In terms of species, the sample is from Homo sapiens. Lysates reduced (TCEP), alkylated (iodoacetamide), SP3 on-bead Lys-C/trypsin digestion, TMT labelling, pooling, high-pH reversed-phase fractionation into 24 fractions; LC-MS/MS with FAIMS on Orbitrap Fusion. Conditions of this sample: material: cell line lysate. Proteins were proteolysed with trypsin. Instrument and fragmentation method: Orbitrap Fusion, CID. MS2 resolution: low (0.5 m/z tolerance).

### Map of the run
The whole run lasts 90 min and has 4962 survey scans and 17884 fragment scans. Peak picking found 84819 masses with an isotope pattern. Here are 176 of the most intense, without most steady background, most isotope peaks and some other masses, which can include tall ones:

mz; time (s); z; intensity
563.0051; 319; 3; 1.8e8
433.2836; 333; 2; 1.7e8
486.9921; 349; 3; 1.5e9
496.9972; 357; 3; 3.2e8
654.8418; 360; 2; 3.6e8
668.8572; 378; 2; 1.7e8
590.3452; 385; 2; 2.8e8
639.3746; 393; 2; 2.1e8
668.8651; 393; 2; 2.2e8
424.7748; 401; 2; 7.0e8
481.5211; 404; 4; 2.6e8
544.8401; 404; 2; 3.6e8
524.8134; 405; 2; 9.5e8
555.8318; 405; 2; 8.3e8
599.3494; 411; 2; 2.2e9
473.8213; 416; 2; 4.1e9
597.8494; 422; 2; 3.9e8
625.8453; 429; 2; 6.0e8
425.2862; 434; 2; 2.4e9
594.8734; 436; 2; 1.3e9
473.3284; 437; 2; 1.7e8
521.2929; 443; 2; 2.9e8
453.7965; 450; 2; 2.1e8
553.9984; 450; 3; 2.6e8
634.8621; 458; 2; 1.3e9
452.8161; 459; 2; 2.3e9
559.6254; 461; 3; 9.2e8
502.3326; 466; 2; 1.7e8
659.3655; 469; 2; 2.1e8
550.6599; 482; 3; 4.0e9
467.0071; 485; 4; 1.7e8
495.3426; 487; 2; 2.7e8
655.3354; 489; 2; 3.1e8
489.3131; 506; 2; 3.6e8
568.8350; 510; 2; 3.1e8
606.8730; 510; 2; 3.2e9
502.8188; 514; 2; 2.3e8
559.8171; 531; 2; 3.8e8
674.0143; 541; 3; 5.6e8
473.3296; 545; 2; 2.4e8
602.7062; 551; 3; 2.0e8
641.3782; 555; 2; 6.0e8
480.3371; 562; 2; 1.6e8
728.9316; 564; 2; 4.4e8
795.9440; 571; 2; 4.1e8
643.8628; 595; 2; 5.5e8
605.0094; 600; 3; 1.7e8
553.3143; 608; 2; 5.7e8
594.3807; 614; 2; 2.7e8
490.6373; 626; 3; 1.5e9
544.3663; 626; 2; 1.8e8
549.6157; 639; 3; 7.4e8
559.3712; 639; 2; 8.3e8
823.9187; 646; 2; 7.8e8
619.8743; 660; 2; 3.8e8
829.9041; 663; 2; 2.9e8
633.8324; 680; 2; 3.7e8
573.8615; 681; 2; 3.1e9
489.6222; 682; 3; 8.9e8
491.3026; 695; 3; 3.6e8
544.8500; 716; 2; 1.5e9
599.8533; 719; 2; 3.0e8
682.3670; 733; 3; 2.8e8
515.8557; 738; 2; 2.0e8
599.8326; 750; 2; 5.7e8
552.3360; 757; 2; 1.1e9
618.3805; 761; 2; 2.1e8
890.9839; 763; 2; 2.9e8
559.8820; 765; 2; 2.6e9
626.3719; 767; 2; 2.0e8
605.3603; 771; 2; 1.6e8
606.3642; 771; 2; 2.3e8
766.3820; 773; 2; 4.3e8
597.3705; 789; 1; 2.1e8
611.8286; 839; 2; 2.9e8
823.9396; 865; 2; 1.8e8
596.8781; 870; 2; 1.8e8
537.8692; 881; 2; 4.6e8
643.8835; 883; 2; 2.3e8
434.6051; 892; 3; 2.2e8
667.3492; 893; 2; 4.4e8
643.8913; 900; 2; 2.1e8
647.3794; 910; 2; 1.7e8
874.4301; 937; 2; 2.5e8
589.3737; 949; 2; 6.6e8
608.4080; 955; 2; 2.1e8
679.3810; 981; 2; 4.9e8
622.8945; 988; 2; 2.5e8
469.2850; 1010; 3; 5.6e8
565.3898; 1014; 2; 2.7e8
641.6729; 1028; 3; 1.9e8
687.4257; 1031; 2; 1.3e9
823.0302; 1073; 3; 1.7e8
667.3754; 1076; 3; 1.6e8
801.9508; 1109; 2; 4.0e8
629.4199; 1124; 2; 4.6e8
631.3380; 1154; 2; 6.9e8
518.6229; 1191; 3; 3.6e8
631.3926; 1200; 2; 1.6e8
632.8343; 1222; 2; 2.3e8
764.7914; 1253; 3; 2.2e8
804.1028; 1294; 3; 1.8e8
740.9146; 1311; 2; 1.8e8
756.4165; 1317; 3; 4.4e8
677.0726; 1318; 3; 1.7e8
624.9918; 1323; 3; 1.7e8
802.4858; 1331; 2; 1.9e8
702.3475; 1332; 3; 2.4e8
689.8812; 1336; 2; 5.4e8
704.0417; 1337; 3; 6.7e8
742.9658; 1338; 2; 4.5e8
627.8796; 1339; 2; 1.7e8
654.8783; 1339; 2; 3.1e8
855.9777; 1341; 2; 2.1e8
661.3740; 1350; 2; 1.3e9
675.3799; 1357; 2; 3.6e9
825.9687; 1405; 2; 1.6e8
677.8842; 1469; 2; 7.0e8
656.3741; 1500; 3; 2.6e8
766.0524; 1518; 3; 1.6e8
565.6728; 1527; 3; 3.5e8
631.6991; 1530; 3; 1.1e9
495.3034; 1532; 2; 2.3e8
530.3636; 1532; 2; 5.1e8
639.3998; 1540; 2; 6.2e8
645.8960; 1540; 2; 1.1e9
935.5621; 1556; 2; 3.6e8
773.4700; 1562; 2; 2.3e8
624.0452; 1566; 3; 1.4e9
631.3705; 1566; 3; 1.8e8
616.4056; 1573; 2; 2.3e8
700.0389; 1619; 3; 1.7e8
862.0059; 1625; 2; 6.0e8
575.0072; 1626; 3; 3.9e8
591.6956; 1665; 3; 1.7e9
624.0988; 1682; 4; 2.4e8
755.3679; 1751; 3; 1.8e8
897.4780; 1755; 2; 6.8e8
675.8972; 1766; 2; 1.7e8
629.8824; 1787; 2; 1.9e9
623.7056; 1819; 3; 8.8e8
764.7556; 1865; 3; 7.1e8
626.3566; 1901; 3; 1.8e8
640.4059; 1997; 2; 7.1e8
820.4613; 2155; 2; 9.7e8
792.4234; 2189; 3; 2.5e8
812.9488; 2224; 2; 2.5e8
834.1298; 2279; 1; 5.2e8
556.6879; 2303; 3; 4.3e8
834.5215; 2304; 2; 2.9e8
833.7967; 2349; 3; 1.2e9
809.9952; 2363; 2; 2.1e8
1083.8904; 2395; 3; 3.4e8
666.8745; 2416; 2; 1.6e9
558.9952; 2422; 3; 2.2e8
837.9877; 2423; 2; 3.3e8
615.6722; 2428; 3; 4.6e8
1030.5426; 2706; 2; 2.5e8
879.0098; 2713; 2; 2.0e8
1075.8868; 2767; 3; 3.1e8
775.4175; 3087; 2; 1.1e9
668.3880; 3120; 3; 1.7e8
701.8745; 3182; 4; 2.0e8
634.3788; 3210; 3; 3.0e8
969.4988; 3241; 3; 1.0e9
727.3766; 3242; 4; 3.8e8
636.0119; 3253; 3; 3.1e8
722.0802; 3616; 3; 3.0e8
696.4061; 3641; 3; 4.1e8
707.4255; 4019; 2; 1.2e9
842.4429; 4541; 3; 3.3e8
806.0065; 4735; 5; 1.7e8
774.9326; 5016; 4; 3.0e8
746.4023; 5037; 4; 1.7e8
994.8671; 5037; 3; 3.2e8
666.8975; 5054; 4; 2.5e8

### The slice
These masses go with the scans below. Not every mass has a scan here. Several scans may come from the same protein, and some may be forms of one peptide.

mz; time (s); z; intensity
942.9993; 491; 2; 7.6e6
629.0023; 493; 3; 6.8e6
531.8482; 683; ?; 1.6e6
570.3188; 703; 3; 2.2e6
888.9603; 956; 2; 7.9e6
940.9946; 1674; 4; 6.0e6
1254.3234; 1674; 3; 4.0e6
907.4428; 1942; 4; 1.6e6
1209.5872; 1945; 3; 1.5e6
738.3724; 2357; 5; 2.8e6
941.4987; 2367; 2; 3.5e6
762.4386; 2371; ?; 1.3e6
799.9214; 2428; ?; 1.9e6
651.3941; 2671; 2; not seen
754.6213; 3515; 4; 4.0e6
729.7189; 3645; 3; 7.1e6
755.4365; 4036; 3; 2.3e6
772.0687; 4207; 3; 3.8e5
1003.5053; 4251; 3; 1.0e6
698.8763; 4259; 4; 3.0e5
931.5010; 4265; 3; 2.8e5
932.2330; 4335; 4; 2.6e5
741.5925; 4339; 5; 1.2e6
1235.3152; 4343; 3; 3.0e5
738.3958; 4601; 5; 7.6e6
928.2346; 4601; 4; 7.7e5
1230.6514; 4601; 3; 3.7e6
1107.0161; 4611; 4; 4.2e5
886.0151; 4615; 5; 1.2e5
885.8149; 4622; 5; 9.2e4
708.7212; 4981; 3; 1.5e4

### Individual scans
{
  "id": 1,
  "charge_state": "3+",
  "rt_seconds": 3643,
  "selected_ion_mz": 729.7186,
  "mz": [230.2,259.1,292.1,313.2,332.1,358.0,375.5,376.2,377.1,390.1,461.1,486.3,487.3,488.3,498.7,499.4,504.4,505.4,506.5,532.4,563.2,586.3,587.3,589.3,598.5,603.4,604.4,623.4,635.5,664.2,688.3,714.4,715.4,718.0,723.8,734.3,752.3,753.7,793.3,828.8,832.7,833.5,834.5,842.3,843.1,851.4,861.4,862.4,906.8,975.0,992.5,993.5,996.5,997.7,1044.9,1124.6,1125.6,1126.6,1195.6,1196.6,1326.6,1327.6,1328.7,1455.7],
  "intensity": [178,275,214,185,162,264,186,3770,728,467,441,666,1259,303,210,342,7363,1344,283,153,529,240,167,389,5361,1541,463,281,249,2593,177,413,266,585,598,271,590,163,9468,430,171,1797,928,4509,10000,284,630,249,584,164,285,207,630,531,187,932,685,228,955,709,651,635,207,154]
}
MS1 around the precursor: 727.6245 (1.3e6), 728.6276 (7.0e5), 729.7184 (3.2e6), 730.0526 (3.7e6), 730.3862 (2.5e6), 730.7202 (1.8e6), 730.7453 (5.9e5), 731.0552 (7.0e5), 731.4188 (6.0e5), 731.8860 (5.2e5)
Annotation: 376.2 -> y1, 504.4 -> y2, 603.4 -> y3, 861.4 -> y5, 992.5 -> y6, 734.3 -> b4, 996.5 -> b6, 1124.6 -> b7, 1195.6 -> b8, 598.5 -> b8^2, 1326.6 -> b9, 664.2 -> b9^2, 1455.7 -> b10, 793.3 -> b11^2, 842.3 -> b12^2, 486.3 -> y2-H2O, 487.3 -> y2-NH3, 586.3 -> y3-NH3, 714.4 -> y4-H2O, 589.3 -> b8-H2O^2, 833.5 -> b5 or b12-H2O^2, 505.4 -> y2 iso1, 604.4 -> y3 iso1, 862.4 -> y5 iso1, 993.5 -> y6 iso1, 1125.6 -> b7 iso1, 1196.6 -> b8 iso1, 1327.6 -> b9 iso1
Best candidate: [TMT6plex]-FEEVVYQAMEEVQK[TMT6plex] [99%]
From: Transforming acidic coiled-coil-containing protein 3 (TACC3, Q9Y6A5)

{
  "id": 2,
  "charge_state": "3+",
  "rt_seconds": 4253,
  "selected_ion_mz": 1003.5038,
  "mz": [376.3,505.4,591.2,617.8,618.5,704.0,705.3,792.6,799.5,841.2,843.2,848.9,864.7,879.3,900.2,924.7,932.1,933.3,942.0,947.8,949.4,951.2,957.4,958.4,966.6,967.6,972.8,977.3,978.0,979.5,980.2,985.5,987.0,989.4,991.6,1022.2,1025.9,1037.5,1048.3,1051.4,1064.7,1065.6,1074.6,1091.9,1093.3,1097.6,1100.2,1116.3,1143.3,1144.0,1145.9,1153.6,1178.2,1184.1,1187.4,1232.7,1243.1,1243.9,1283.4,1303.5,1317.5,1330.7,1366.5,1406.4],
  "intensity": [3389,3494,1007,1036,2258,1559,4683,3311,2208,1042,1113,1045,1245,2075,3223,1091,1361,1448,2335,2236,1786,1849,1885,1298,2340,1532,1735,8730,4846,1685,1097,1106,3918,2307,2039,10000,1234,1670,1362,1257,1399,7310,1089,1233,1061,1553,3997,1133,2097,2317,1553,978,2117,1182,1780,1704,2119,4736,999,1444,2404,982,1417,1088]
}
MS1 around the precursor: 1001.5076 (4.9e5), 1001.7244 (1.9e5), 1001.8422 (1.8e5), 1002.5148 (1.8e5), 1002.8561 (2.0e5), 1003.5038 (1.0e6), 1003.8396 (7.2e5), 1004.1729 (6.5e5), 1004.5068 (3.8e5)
Annotation: 376.3 -> y1, 505.4 -> y2, 618.5 -> y3, 792.6 -> y5, 966.6 -> y7, 1037.5 -> y8, 1064.7 -> b7, 799.5 -> b11^2, 951.2 -> b14^2, 1022.2 -> b16^2, 1065.6 -> b17^2, 942.0 -> b14-H2O^2, 1100.2 -> b18-H2O^2, 1243.9 -> b21-H2O^2, 967.6 -> y7 iso1
Best candidate: [TMT6plex]-LC[Carbamidomethyl]YVALDFEQEMATAASSSSLEK[TMT6plex] [90%]
From: Actin, cytoplasmic 2 (ACTG1, P63261) (or a close relative)

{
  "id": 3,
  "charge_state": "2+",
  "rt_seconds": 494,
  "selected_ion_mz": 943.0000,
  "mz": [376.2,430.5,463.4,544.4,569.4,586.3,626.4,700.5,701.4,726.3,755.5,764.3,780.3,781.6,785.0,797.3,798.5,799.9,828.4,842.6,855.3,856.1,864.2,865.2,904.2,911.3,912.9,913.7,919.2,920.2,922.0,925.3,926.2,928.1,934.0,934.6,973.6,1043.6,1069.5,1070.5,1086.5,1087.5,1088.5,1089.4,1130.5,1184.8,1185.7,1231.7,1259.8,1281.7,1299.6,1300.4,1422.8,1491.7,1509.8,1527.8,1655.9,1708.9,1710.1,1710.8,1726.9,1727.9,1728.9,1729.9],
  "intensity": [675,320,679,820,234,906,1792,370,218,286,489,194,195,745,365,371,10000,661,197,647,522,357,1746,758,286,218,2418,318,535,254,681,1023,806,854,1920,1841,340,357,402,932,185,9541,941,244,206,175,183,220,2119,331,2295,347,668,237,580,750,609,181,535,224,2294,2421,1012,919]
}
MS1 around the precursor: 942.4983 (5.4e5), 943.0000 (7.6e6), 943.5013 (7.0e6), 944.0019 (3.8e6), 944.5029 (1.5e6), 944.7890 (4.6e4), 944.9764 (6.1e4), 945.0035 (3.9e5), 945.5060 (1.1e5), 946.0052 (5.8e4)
Annotation: 376.2 -> y1, 463.4 -> y2, 626.4 -> y3, 755.5 -> y4, 842.6 -> y5, 973.6 -> y6, 1087.5 -> y7, 544.4 -> y7^2, 1299.6 -> y9, 785.0 -> y11^2, 586.3 -> b3, 798.5 -> b5, 1043.6 -> b7, 1130.5 -> b8, 1259.8 -> b9, 1422.8 -> b10, 1509.8 -> b11, 1069.5 -> y7-H2O, 1070.5 -> y7-NH3, 1185.7 -> y8-NH3, 1281.7 -> y9-H2O, 569.4 -> b3-NH3, 781.6 -> b5-NH3, 1491.7 -> b11-H2O, 1231.7 -> a9, 934.0 -> prec-H2O^2, 1088.5 -> y7 iso1
Best candidate: [TMT6plex]-SIRPDNMSEYSK[TMT6plex] [99%]
From: Histone deacetylase 2 (HDAC2, Q92769) (or a close relative)

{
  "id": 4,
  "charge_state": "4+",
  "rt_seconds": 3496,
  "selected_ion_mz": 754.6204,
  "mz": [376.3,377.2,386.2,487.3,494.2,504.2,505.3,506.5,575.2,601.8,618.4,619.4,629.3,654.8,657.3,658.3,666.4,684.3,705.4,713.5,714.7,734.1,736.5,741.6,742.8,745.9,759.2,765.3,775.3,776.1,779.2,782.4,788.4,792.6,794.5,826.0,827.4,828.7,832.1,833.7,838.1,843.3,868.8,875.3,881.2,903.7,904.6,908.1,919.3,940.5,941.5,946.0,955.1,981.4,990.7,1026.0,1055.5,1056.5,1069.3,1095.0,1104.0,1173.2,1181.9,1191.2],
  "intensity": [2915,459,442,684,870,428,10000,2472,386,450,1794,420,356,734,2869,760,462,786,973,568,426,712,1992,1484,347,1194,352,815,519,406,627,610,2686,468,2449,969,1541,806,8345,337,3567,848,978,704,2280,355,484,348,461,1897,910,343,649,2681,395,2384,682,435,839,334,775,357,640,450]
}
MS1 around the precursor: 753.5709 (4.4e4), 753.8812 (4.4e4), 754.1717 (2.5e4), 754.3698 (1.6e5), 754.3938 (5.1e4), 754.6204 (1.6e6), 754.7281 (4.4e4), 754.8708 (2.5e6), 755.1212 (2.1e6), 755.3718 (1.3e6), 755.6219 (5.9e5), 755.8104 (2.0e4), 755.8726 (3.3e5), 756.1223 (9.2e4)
Relative to scan 2, the neutral mass is about 6.96 Da heavier. Recurring here: that scan's y1, y2 and y3. Moved by the same mass, divided by the ion's charge: that scan's b17^2 to 1069.3.
Annotation: 376.3 -> y1, 505.3 -> y2, 618.4 -> y3, 705.4 -> y4, 843.3 -> y14^2, 1095.0 -> y18^2, 494.2 -> b2, 657.3 -> b3, 827.4 -> b5, 940.5 -> b6, 1055.5 -> b7, 868.8 -> b12^2, 1069.3 -> b17^2, 487.3 -> y2-H2O, 629.3 -> a3, 377.2 -> y1 iso1, 506.5 -> y2 iso1, 619.4 -> y3 iso1, 658.3 -> b3 iso1, 941.5 -> b6 iso1, 1056.5 -> b7 iso1
Best candidate: [TMT6plex]-LC[Trioxidation]YVALDFEQEM[Oxidation]ATAASSSSLEK[TMT6plex] [85%]
From: Actin, cytoplasmic 2 (ACTG1, P63261) (or a close relative)

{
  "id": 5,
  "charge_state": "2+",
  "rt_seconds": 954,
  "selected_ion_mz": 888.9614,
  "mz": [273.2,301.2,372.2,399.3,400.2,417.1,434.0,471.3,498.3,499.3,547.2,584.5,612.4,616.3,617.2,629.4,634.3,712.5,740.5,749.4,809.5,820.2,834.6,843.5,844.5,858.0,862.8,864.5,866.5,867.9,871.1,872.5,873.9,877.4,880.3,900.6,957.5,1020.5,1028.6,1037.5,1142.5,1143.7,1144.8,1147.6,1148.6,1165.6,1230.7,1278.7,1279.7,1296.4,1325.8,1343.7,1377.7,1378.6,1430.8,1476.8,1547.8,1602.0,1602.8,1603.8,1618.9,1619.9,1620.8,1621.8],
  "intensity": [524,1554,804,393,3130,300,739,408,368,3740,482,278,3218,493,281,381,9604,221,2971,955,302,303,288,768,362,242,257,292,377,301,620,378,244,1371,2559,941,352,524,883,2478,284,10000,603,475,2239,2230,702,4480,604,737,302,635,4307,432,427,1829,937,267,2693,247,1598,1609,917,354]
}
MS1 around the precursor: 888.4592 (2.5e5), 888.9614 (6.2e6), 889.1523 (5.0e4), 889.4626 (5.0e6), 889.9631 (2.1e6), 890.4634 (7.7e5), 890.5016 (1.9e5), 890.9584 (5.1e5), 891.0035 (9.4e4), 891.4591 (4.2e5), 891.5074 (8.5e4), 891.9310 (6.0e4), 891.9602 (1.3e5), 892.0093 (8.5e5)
Annotation: 547.2 -> y5, 634.3 -> y6, 749.4 -> y7, 877.4 -> y9, 1037.5 -> y10, 1165.6 -> y11, 1278.7 -> y12, 1377.7 -> y13, 1476.8 -> y14, 301.2 -> b1, 400.2 -> b2, 499.3 -> b3, 612.4 -> b4, 740.5 -> b5, 900.6 -> b6, 957.5 -> b7, 1028.6 -> b8, 1143.7 -> b9, 1230.7 -> b10, 1343.7 -> b11, 1430.8 -> b12, 1602.8 -> b14, 616.3 -> y6-H2O, 1020.5 -> y10-NH3, 1147.6 -> y11-H2O, 1325.8 -> b11-H2O, 273.2 -> a1, 372.2 -> a2, 584.5 -> a4, 712.5 -> a5, 872.5 -> a6, 880.3 -> prec-H2O^2, 1144.8 -> b9 iso1, 1279.7 -> y12 iso1, 1378.6 -> y13 iso1, 1603.8 -> b14 iso1
Best candidate: [TMT6plex]-AVVLQC[Carbamidomethyl]GADSLSGDR [99%]
From: Histone deacetylase 2 (HDAC2, Q92769)

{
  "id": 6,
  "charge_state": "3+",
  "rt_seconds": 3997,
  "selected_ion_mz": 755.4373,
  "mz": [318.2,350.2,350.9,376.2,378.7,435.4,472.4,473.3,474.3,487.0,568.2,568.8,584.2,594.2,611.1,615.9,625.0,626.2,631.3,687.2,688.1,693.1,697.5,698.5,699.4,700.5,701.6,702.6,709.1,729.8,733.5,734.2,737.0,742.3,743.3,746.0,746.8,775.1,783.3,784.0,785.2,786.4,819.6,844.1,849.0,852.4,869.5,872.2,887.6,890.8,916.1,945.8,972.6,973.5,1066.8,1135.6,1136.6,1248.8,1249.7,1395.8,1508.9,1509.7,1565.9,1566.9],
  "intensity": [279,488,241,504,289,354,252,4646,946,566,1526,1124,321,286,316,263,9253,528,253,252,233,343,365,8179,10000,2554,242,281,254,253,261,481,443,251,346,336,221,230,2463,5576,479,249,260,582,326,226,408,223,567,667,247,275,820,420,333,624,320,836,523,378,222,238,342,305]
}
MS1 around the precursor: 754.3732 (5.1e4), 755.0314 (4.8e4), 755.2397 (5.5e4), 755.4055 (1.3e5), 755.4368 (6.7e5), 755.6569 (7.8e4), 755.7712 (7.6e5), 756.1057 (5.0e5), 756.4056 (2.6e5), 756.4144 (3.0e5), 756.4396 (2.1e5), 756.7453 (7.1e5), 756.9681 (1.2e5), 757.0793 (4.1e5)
Annotation: 376.2 -> y1, 473.3 -> y2, 699.4 -> y4, 350.2 -> y4^2, 378.7 -> y5^2, 869.5 -> y6, 435.4 -> y6^2, 972.6 -> b8, 1135.6 -> b9, 568.2 -> b9^2, 1248.8 -> b10, 625.0 -> b10^2, 1395.8 -> b11, 698.5 -> b11^2, 1508.9 -> b12, 1565.9 -> b13, 783.3 -> b13^2, 615.9 -> b10-H2O^2, 474.3 -> y2 iso1, 700.5 -> y4 iso1, 973.5 -> b8 iso1, 1136.6 -> b9 iso1, 1249.7 -> b10 iso1, 1509.7 -> b12 iso1, 1566.9 -> b13 iso1
Best candidate: [TMT6plex]-STGGILDVYIFLGPEPK[TMT6plex] [99%]
From: Lysosomal alpha-glucosidase (GAA, P10253)

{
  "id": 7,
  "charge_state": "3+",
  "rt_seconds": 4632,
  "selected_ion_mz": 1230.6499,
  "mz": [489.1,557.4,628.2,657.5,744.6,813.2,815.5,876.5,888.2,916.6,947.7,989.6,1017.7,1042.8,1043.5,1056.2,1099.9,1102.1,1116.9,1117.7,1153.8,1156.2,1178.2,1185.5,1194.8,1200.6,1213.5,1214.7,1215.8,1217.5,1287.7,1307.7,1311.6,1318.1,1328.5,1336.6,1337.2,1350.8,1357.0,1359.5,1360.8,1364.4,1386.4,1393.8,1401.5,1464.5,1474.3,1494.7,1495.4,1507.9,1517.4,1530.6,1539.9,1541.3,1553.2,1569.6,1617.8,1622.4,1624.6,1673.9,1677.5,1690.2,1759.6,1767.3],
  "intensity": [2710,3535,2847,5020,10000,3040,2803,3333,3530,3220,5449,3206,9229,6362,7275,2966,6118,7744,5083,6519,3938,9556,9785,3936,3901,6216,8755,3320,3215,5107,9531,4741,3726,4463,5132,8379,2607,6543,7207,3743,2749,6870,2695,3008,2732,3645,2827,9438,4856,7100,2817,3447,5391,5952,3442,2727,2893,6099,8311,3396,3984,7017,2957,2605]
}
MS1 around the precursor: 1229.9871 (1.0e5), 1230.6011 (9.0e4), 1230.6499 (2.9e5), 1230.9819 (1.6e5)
Annotation: 657.5 -> y4, 744.6 -> y5, 1213.5 -> y9, 1350.8 -> y10, 1042.8 -> y16^2, 1099.9 -> y17^2, 1156.2 -> y18^2, 1336.6 -> y21^2, 628.2 -> b4, 1017.7 -> b7, 1360.8 -> b10-NH3, 1116.9 -> y8 or b8, 1214.7 -> y9 iso1
Best candidate: [TMT6plex]-LVGEFLEVTC[Carbamidomethyl]INPTFIC[Carbamidomethyl]DHPQIMSPLAK[TMT6plex] as its M+2 isotope [45%] or [TMT6plex]-LVGEFLEVTC[Carbamidomethyl]IN[Deamidated]PTFIC[Carbamidomethyl]DHPQIMSPLAK[TMT6plex] as its M+1 isotope [35%] or [TMT6plex]-LVGEFLEVTC[Carbamidomethyl]INPTFIC[Carbamidomethyl]DHPQ[Deamidated]IMSPLAK[TMT6plex] as its M+1 isotope [10%]
From: Lysine--tRNA ligase (KARS1, Q15046)

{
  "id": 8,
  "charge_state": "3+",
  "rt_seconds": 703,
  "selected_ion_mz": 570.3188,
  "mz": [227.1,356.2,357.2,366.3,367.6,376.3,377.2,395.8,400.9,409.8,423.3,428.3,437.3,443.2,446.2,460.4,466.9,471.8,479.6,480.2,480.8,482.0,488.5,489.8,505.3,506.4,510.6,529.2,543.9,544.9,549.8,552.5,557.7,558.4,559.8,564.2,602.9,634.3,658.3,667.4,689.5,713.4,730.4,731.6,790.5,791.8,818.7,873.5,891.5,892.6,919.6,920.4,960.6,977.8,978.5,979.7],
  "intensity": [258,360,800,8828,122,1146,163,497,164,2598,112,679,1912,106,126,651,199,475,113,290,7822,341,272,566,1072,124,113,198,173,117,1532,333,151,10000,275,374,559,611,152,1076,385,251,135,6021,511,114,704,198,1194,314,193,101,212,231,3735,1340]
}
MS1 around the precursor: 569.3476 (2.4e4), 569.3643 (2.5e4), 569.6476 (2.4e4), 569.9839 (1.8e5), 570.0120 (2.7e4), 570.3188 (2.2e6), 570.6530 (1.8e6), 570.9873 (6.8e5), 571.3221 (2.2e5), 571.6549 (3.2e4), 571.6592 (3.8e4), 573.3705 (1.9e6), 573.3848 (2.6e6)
Annotation: none made
Best candidate: unknown

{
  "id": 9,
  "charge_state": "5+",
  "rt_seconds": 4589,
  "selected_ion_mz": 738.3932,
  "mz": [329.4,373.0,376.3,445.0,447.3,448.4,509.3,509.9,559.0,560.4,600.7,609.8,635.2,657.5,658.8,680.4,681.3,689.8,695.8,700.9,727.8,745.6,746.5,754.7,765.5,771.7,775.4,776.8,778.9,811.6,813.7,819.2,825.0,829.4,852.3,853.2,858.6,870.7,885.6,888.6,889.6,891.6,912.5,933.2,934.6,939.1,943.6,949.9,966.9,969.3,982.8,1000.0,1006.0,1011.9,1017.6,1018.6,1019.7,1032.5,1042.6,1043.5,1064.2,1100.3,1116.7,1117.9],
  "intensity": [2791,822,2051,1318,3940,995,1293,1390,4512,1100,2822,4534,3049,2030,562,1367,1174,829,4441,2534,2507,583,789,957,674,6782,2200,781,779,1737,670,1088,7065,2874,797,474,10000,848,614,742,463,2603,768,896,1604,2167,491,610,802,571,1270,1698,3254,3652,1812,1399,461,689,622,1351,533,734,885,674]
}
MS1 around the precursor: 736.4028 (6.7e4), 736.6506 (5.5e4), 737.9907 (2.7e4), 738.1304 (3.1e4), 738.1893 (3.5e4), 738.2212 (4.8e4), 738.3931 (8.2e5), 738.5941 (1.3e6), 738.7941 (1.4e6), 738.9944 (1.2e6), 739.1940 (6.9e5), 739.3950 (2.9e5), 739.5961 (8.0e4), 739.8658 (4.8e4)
Annotation: 376.3 -> y1, 447.3 -> y2, 560.4 -> y3, 657.5 -> y4, 329.4 -> y4^2, 943.6 -> y14^2, 1042.6 -> y16^2, 695.8 -> y16^3, 775.4 -> b5, 888.6 -> b6, 1017.6 -> b7, 559.0 -> y8^2 or b8^2, 934.6 -> y14-H2O^2 or y22^3, 1116.7 -> y8 or b8, 448.4 -> y2 iso1, 889.6 -> b6 iso1, 1018.6 -> b7 iso1
Best candidate: [TMT6plex]-LVGEFLEVTC[Carbamidomethyl]INPTFIC[Carbamidomethyl]DHPQIMSPLAK[TMT6plex] [99%]
From: Lysine--tRNA ligase (KARS1, Q15046)

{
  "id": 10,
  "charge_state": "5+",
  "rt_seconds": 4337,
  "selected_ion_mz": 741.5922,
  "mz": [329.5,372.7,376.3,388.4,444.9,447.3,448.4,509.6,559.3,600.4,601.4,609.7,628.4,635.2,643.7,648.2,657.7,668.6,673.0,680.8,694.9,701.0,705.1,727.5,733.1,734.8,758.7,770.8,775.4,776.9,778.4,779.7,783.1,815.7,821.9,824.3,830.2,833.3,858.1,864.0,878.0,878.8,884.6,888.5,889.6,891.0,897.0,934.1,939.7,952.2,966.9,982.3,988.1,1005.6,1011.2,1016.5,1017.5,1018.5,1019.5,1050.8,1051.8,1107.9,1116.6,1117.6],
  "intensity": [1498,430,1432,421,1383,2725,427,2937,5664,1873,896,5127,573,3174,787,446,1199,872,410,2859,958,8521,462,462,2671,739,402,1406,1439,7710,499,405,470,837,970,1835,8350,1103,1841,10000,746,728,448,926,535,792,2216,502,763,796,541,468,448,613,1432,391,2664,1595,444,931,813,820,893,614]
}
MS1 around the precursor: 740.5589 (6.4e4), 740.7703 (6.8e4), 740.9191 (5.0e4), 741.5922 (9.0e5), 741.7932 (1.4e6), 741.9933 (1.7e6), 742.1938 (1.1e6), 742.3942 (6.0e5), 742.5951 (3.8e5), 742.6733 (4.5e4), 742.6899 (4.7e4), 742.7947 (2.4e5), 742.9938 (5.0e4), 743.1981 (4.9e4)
Compared with scan 9, this peptide measures about 16.00 Da heavier. The peaks in common include scan 9's b5, b6, b7, y1, y2 and y4^2. Shifted by that mass, divided by the ion's charge: that scan's y16^2 to 1050.8, y16^3 to 701.0.
Annotation: 376.3 -> y1, 447.3 -> y2, 329.5 -> y4^2, 372.7 -> y5^2, 878.0 -> y13^2, 668.6 -> y15^3, 1050.8 -> y16^2, 701.0 -> y16^3, 1107.9 -> y17^2, 776.9 -> y18^3, 830.2 -> y19^3, 628.4 -> b4, 775.4 -> b5, 888.5 -> b6, 444.9 -> b6^2, 1017.5 -> b7, 1116.6 -> b8, 727.5 -> y5-NH3, 448.4 -> y2 iso1, 889.6 -> b6 iso1, 1018.5 -> b7 iso1, 1117.6 -> b8 iso1
Best candidate: [TMT6plex]-LVGEFLEVTC[Carbamidomethyl]INPTFIC[Carbamidomethyl]DHPQIM[Oxidation]SPLAK[TMT6plex] [99%]
From: Lysine--tRNA ligase (KARS1, Q15046)

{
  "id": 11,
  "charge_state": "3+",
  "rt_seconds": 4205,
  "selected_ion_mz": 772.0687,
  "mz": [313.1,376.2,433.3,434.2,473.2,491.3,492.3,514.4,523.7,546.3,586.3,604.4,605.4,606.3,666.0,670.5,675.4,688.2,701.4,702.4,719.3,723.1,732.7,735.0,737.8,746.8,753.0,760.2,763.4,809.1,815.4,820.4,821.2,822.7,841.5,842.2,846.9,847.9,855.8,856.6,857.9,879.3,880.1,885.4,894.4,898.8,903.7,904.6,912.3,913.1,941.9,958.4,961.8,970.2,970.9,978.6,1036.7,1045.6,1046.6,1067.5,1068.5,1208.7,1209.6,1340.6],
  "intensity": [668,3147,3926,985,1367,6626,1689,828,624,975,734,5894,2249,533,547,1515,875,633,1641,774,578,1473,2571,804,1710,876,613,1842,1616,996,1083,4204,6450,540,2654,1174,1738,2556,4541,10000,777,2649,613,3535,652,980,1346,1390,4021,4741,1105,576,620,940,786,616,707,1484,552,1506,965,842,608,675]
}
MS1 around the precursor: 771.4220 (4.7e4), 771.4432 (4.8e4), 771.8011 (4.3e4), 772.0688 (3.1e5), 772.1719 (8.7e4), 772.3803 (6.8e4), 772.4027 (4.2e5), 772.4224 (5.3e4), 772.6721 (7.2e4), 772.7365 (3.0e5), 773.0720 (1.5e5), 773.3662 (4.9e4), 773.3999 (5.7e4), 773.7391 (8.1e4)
Annotation: 376.2 -> y1, 491.3 -> y2, 604.4 -> y3, 675.4 -> y4, 815.4 -> b5, 1045.6 -> b7, 1208.7 -> b8, 670.5 -> b9^2, 735.0 -> b10^2, 820.4 -> b12^2, 855.8 -> b13^2, 912.3 -> b14^2, 970.2 -> b15^2, 473.2 -> y2-H2O, 586.3 -> y3-H2O, 903.7 -> b14-H2O^2, 492.3 -> y2 iso1, 605.4 -> y3 iso1, 1046.6 -> b7 iso1, 1209.6 -> b8 iso1
Best candidate: [TMT6plex]-PMMIITEYMENGALDK[TMT6plex] [99%]
From: Ephrin type-A receptor 2 (EPHA2, P29317)

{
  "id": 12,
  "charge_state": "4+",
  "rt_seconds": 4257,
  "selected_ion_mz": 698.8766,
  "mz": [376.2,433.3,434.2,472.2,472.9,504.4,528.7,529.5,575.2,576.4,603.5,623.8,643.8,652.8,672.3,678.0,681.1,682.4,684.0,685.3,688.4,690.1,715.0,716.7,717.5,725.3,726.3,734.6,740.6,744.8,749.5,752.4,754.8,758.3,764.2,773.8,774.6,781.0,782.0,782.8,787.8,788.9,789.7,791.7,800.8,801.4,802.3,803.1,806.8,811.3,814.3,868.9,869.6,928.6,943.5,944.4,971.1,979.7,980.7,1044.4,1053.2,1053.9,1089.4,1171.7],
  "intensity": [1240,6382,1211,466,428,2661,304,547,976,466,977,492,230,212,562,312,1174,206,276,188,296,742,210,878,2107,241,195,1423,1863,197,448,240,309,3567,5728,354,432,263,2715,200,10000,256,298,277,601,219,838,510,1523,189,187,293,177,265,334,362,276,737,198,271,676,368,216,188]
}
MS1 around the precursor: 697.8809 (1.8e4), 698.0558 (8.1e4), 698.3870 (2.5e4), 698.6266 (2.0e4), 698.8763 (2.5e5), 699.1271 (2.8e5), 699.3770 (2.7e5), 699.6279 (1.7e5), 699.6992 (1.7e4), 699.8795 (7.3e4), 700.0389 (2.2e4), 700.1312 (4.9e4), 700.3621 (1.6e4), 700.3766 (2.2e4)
Annotation: 376.2 -> y1, 433.3 -> y2, 504.4 -> y3, 575.2 -> y4, 688.4 -> y5, 623.8 -> y11^2, 681.1 -> y12^2, 868.9 -> y15^2, 603.5 -> b3, 943.5 -> b6, 773.8 -> b11^2, 802.3 -> b12^2, 1053.2 -> b17^2, 682.4 -> b4-H2O, 434.2 -> y2 iso1, 576.4 -> y4 iso1
Best candidate: [TMT6plex]-EPFPGWIDNFNGPSGLFIAAGK[TMT6plex] [99%]
From: Fatty acyl-CoA reductase 1 (FAR1, Q8WVX9)

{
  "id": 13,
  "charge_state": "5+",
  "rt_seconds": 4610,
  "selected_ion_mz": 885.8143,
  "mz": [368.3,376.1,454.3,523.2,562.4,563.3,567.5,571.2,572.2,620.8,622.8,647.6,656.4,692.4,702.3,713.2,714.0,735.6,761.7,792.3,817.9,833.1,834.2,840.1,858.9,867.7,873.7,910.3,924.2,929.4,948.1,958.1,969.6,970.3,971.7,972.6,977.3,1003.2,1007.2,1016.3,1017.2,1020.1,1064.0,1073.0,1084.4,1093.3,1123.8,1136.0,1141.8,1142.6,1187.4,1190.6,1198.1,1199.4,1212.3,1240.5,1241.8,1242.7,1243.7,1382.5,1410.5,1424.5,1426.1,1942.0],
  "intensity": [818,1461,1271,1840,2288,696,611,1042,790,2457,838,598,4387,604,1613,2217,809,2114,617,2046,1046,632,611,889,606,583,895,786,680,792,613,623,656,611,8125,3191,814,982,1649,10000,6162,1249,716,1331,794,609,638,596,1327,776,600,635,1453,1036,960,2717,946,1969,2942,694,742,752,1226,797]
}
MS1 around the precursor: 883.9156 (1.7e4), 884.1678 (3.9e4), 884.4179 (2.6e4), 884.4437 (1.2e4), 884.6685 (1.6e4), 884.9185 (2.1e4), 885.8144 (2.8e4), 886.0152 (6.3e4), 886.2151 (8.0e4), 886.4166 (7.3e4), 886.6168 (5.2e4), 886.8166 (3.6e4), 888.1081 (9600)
Annotation: 376.1 -> y1, 523.2 -> y2, 735.6 -> y4, 368.3 -> y4^2, 792.3 -> y5, 1016.3 -> y14^2, 1073.0 -> y15^2, 1242.7 -> y18^2, 571.2 -> b7^2, 1240.5 -> b8, 620.8 -> b8^2, 656.4 -> b9^2, 1424.5 -> b10, 1942.0 -> b14, 971.7 -> b14^2, 1020.1 -> b15^2, 1141.8 -> b17^2, 1198.1 -> b18^2, 1084.4 -> y7-H2O
Best candidate: [TMT6plex]-C[Carbamidomethyl]WTYETAVALDC[Carbamidomethyl]EIPNELPYNDYFEYFGPDFK[TMT6plex] [90%]
From: Histone deacetylase 2 (HDAC2, Q92769)

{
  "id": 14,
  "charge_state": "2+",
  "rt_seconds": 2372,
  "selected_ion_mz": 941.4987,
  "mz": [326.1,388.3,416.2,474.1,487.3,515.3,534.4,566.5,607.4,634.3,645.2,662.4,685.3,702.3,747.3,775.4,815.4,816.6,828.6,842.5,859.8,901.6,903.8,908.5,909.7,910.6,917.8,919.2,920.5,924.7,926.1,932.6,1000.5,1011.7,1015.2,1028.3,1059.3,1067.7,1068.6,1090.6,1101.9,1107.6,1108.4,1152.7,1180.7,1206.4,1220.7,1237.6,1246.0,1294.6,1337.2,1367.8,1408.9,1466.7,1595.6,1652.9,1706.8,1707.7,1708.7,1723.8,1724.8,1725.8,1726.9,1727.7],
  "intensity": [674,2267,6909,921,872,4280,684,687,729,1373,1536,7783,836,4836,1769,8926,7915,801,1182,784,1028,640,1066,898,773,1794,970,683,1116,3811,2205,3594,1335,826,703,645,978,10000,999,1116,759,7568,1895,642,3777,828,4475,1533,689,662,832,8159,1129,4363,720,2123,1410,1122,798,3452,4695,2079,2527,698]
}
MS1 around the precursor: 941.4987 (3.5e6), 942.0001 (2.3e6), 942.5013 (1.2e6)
Annotation: 645.2 -> y6, 702.3 -> y7, 815.4 -> y8, 1107.6 -> y10, 1220.7 -> y11, 1367.8 -> y12, 1466.7 -> y13, 416.2 -> b2, 515.3 -> b3, 662.4 -> b4, 775.4 -> b5, 1067.7 -> b7, 1180.7 -> b8, 1237.6 -> b9, 1294.6 -> b10, 1408.9 -> b11, 685.3 -> y7-NH3, 1090.6 -> y10-NH3, 920.5 -> b6-H2O, 388.3 -> a2, 487.3 -> a3, 634.3 -> a4, 910.6 -> a6, 1152.7 -> a8, 932.6 -> prec-H2O^2, 816.6 -> y8 iso1, 1068.6 -> b7 iso1, 1108.4 -> y10 iso1
Best candidate: [TMT6plex]-GEVFLYEIGGNIGER [99%]
From: Rho GTPase-activating protein 18 (ARHGAP18, Q8N392)

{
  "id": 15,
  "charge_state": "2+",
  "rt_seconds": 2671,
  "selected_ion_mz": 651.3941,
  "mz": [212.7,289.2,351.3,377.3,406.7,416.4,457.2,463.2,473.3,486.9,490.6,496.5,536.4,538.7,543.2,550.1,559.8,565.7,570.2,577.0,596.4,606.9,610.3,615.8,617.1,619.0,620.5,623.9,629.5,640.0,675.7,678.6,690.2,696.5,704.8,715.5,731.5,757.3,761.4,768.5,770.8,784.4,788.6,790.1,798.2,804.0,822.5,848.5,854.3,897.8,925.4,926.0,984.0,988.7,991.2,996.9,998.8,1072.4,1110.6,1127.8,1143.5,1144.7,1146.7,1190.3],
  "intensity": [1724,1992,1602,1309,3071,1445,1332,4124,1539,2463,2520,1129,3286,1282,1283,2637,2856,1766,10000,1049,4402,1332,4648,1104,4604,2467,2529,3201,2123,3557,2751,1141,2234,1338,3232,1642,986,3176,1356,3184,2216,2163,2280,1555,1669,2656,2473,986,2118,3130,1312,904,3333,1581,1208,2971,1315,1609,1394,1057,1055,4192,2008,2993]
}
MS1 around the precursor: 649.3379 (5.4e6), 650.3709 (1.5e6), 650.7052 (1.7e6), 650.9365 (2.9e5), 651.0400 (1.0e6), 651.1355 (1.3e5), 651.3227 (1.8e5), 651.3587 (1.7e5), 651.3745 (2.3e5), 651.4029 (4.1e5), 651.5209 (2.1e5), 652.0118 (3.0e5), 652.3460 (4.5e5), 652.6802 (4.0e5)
Annotation: 377.3 -> y3, 457.2 -> b3, 570.2 -> b4, 1127.8 -> b9, 289.2 -> y2-NH3, 473.3 -> y4-NH3, 715.5 -> y6-NH3
Best candidate: [TMT6plex]-GGILIELAMR [90%]
From: Golgi phosphoprotein 3-like (GOLPH3L, Q9H4A5)

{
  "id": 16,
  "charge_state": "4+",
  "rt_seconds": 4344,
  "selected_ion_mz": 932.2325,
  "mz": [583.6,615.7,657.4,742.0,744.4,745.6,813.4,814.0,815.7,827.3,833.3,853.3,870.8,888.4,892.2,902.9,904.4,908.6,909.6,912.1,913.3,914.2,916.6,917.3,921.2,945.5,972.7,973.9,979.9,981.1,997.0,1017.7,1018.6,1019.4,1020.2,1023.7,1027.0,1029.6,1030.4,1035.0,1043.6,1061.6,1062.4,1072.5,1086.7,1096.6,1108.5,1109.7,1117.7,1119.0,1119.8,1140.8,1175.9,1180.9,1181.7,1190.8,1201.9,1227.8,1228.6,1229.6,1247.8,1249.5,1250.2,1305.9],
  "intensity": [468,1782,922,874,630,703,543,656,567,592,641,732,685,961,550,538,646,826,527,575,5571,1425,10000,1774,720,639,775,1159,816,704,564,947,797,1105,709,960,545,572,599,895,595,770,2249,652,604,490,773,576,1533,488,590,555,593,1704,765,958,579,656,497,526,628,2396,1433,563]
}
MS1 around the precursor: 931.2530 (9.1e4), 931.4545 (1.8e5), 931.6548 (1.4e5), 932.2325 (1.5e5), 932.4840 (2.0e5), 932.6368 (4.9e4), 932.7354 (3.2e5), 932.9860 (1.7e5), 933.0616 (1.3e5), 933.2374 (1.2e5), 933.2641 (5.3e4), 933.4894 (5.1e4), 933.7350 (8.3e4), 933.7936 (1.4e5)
Annotation: none made
Best candidate: no confident match

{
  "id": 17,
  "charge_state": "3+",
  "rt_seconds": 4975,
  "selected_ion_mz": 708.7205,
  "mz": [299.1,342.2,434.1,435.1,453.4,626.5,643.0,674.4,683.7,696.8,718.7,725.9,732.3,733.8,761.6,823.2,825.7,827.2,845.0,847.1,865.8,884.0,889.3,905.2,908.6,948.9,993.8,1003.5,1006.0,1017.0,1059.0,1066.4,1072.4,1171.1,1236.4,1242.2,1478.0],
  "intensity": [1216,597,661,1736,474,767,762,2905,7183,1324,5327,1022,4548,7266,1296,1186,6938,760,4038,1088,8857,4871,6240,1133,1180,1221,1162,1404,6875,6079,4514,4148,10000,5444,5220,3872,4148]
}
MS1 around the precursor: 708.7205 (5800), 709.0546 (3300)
Annotation: none made
Best candidate: unknown

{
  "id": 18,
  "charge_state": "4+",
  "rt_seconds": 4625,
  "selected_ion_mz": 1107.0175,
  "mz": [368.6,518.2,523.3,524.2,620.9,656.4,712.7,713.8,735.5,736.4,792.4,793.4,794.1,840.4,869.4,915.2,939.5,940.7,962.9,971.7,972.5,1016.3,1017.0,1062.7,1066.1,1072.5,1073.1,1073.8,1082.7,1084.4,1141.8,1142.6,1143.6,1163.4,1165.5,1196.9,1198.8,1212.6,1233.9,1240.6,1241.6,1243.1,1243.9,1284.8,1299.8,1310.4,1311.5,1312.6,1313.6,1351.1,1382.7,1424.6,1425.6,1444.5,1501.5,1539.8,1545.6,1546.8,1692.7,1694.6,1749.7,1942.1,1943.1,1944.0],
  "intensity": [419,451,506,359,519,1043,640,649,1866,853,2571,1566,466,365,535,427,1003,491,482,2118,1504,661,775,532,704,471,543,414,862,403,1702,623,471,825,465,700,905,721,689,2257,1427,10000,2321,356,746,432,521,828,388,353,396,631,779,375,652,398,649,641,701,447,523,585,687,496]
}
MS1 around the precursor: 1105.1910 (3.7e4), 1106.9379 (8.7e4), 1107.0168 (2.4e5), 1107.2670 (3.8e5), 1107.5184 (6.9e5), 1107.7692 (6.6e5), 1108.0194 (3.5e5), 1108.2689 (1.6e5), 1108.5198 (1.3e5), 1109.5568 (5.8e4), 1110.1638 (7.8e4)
The same neutral mass as scan 13, at another charge and at about the same time. Recurring here: that scan's b9^2, b10, b14^2, b17^2, y2, y4, y5 and y18^2.
Annotation: 523.3 -> y2, 735.5 -> y4, 792.4 -> y5, 939.5 -> y6, 1072.5 -> y15^2, 1243.1 -> y18^2, 1501.5 -> y22^2, 840.4 -> b4, 1240.6 -> b8, 1311.5 -> b9, 656.4 -> b9^2, 1424.6 -> b10, 1539.8 -> b11, 971.7 -> b14^2, 1141.8 -> b17^2, 1212.6 -> a8, 736.4 -> y4 iso1, 793.4 -> y5 iso1, 940.7 -> y6 iso1, 1241.6 -> b8 iso1
Best candidate: [TMT6plex]-C[Carbamidomethyl]WTYETAVALDC[Carbamidomethyl]EIPNELPYNDYFEYFGPDFK[TMT6plex] [90%]
From: Histone deacetylase 2 (HDAC2, Q92769)

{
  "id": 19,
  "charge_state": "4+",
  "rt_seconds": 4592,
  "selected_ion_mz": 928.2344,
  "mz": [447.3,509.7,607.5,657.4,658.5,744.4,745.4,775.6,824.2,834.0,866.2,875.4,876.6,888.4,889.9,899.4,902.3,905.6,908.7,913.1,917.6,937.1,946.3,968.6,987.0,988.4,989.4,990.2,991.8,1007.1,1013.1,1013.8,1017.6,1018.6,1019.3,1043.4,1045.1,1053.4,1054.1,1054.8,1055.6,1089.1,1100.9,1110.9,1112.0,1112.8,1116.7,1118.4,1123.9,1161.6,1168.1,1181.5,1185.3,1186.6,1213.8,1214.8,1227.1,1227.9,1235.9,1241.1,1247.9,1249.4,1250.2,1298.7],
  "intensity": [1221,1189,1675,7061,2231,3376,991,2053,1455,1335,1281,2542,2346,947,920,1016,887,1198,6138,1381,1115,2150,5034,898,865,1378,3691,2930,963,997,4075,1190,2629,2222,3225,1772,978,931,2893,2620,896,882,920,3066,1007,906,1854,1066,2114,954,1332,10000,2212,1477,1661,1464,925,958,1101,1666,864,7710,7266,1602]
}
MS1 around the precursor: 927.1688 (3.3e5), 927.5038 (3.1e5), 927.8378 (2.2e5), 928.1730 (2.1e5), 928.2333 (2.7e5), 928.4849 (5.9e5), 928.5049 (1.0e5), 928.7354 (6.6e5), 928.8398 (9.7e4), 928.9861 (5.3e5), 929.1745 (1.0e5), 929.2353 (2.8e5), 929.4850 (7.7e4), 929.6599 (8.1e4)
Annotation: 447.3 -> y2, 657.4 -> y4, 875.4 -> y6, 1213.8 -> y9, 607.5 -> y9^2, 1110.9 -> y17^2, 775.6 -> b5, 1017.6 -> b7, 1249.4 -> b19^2, 744.4 -> y5 or y11^2, 1116.7 -> y8 or b8, 658.5 -> y4 iso1, 1214.8 -> y9 iso1
Best candidate: [TMT6plex]-LVGEFLEVTC[Carbamidomethyl]INPTFIC[Carbamidomethyl]DHPQIMSPLAK[TMT6plex] with a sodium ion in place of a proton (+21.982 Da) (unlocalised) [40%]
From: Lysine--tRNA ligase (KARS1, Q15046), if the peptide is right

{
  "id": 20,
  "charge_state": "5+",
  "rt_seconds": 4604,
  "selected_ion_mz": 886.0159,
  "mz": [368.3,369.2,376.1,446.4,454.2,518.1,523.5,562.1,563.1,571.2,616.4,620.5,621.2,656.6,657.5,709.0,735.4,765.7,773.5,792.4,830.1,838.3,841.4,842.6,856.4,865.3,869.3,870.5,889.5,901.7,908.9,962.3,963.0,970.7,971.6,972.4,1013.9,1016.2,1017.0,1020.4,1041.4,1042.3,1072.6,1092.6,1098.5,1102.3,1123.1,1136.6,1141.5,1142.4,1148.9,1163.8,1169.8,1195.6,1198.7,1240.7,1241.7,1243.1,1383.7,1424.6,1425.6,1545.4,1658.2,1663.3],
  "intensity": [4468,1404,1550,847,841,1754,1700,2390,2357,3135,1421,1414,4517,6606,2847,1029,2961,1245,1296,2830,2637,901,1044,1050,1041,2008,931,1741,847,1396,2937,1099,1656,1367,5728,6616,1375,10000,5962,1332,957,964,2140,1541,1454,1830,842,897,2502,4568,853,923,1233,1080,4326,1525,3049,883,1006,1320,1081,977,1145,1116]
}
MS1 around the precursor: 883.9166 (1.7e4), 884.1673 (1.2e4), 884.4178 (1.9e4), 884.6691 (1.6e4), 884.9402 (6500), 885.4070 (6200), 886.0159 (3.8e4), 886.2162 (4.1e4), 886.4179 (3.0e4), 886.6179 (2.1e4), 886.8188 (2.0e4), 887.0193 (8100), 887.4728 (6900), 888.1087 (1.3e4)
Annotation: 735.4 -> y4, 368.3 -> y4^2, 792.4 -> y5, 616.4 -> y8^2, 1016.2 -> y14^2, 1072.6 -> y15^2, 1141.5 -> b7, 571.2 -> b7^2, 1240.7 -> b8, 1424.6 -> b10, 971.6 -> b14^2, 621.2 -> b8^2 or y3-NH3, 1425.6 -> b10 iso1
Best candidate: [TMT6plex]-C[Carbamidomethyl]WTYETAVALDC[Carbamidomethyl]EIPNELPYNDYFEYFGPDFK[TMT6plex] as its M+1 isotope [80%] or [TMT6plex]-C[Carbamidomethyl]WTYETAVALDC[Carbamidomethyl]EIPN[Deamidated]ELPYNDYFEYFGPDFK[TMT6plex] [5%]
From: Histone deacetylase 2 (HDAC2, Q92769)

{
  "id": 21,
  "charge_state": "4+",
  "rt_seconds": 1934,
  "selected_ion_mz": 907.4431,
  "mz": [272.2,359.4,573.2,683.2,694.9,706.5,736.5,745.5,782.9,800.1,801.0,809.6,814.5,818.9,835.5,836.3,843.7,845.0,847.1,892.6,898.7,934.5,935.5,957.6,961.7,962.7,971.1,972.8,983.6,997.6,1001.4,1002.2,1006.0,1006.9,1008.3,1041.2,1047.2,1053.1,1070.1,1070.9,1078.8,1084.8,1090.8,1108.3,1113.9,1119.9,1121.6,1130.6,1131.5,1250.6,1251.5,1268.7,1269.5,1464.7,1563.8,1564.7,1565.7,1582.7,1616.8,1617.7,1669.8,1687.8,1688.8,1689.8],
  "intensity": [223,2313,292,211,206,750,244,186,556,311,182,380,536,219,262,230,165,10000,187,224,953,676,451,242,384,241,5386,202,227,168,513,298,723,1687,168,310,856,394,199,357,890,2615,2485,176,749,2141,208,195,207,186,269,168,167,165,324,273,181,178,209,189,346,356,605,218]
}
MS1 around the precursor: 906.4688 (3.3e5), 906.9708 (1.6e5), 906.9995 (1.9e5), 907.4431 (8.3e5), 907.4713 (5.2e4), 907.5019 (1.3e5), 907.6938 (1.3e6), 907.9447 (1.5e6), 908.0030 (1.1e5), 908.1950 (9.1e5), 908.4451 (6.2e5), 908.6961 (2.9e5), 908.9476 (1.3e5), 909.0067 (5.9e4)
Annotation: 272.2 -> y2, 814.5 -> y7, 1006.0 -> y19^2, 706.5 -> b4, 934.5 -> b6, 1616.8 -> b12, 1687.8 -> b13, 957.6 -> b15^2, 961.7 -> y18-H2O^2, 359.4 -> y3 or b1, 935.5 -> b6 iso1, 1617.7 -> b12 iso1
Best candidate: [TMT6plex]-EPSYPMPVQETQAPESPGENSEQALQTLSPR [90%]
From: Mitochondrial antiviral-signaling protein (MAVS, Q7Z434)

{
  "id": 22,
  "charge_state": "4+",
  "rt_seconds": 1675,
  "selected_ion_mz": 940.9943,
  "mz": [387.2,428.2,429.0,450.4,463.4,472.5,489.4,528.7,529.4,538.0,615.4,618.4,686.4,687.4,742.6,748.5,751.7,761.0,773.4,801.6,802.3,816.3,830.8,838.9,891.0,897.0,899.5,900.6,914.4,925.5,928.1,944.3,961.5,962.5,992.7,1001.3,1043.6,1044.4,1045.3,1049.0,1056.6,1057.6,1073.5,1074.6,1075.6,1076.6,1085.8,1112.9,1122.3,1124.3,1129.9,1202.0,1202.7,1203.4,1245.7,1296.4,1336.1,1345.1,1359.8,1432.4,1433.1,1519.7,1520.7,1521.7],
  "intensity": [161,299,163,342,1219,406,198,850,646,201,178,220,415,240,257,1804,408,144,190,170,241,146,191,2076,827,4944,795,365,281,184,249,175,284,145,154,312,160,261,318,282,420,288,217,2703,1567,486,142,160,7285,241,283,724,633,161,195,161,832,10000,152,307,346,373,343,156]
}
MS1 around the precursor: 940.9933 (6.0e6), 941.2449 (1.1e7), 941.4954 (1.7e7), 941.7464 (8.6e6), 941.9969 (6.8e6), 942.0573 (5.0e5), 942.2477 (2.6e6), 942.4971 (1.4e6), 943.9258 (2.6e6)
Annotation: 618.4 -> y3, 899.5 -> y6, 450.4 -> y6^2, 838.9 -> y13^2, 1073.5 -> y18^2, 748.5 -> y19^3, 686.4 -> b5, 773.4 -> b6, 961.5 -> b8, 1074.6 -> b9, 1519.7 -> b13, 1336.1 -> y23-NH3^2, 1056.6 -> b9-H2O, 687.4 -> b5 iso1, 900.6 -> y6 iso1, 962.5 -> b8 iso1, 1075.6 -> b9 iso1, 1520.7 -> b13 iso1
Best candidate: [TMT6plex]-ALNSASTSLPTSC[Carbamidomethyl]PGSEPVPTHQQGQPALELK[TMT6plex] [99%]
From: Transforming acidic coiled-coil-containing protein 3 (TACC3, Q9Y6A5)

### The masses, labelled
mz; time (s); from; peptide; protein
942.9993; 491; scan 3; [TMT6plex]-SIRPDNMSEYSK[TMT6plex]; HDAC2 (or a close relative)
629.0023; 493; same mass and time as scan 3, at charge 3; [TMT6plex]-SIRPDNMSEYSK[TMT6plex]; HDAC2 (or a close relative)
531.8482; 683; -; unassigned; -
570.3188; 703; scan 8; unassigned; -
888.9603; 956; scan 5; [TMT6plex]-AVVLQC[Carbamidomethyl]GADSLSGDR; HDAC2
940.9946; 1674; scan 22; [TMT6plex]-ALNSASTSLPTSC[Carbamidomethyl]PGSEPVPTHQQGQPALELK[TMT6plex]; TACC3
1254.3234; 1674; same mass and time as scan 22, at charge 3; [TMT6plex]-ALNSASTSLPTSC[Carbamidomethyl]PGSEPVPTHQQGQPALELK[TMT6plex]; TACC3
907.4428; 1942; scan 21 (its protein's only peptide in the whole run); [TMT6plex]-EPSYPMPVQETQAPESPGENSEQALQTLSPR; MAVS (rests on one peptide)
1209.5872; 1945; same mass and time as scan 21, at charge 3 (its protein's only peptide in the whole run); [TMT6plex]-EPSYPMPVQETQAPESPGENSEQALQTLSPR; MAVS (rests on one peptide)
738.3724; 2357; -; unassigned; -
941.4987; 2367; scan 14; [TMT6plex]-GEVFLYEIGGNIGER; ARHGAP18
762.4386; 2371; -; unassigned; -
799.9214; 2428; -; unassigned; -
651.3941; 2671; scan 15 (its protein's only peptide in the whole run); [TMT6plex]-GGILIELAMR; GOLPH3L (rests on one peptide)
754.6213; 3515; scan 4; [TMT6plex]-LC[Trioxidation]YVALDFEQEM[Oxidation]ATAASSSSLEK[TMT6plex]; ACTG1 (or a close relative)
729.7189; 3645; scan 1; [TMT6plex]-FEEVVYQAMEEVQK[TMT6plex]; TACC3
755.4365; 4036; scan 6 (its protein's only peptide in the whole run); [TMT6plex]-STGGILDVYIFLGPEPK[TMT6plex]; GAA (rests on one peptide)
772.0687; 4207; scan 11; [TMT6plex]-PMMIITEYMENGALDK[TMT6plex]; EPHA2
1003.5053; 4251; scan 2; [TMT6plex]-LC[Carbamidomethyl]YVALDFEQEMATAASSSSLEK[TMT6plex]; ACTG1 (or a close relative)
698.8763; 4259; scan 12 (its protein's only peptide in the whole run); [TMT6plex]-EPFPGWIDNFNGPSGLFIAAGK[TMT6plex]; FAR1 (rests on one peptide)
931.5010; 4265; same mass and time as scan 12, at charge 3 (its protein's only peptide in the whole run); [TMT6plex]-EPFPGWIDNFNGPSGLFIAAGK[TMT6plex]; FAR1 (rests on one peptide)
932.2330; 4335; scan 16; unassigned; -
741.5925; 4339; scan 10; [TMT6plex]-LVGEFLEVTC[Carbamidomethyl]INPTFIC[Carbamidomethyl]DHPQIM[Oxidation]SPLAK[TMT6plex]; KARS1
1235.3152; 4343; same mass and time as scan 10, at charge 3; [TMT6plex]-LVGEFLEVTC[Carbamidomethyl]INPTFIC[Carbamidomethyl]DHPQIM[Oxidation]SPLAK[TMT6plex]; KARS1
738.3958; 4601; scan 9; [TMT6plex]-LVGEFLEVTC[Carbamidomethyl]INPTFIC[Carbamidomethyl]DHPQIMSPLAK[TMT6plex]; KARS1
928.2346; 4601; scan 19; [TMT6plex]-LVGEFLEVTC[Carbamidomethyl]INPTFIC[Carbamidomethyl]DHPQIMSPLAK[TMT6plex] with a sodium ion in place of a proton (+21.982 Da) (unlocalised) (only a guess); KARS1, if the peptide is right
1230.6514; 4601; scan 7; [TMT6plex]-LVGEFLEVTC[Carbamidomethyl]INPTFIC[Carbamidomethyl]DHPQIMSPLAK[TMT6plex] as its M+2 isotope (uncertain); KARS1
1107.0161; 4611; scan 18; [TMT6plex]-C[Carbamidomethyl]WTYETAVALDC[Carbamidomethyl]EIPNELPYNDYFEYFGPDFK[TMT6plex]; HDAC2
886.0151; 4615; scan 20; [TMT6plex]-C[Carbamidomethyl]WTYETAVALDC[Carbamidomethyl]EIPNELPYNDYFEYFGPDFK[TMT6plex] as its M+1 isotope (uncertain); HDAC2
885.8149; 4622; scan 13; [TMT6plex]-C[Carbamidomethyl]WTYETAVALDC[Carbamidomethyl]EIPNELPYNDYFEYFGPDFK[TMT6plex]; HDAC2
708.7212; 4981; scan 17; unassigned; -

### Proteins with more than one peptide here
- Scans 1 and 22: 2 peptides of Transforming acidic coiled-coil-containing protein 3 (TACC3, Q9Y6A5). These scans cover residues 490-521 and 679-692 of its 838 residues.
- Scans 3, 5, 13, 18 and 20: 3 peptides of Histone deacetylase 2 (HDAC2, Q92769). These scans cover residues 79-90, 257-271 and 312-343 of its 488 residues. 1 of the peptides could also come from a close relative.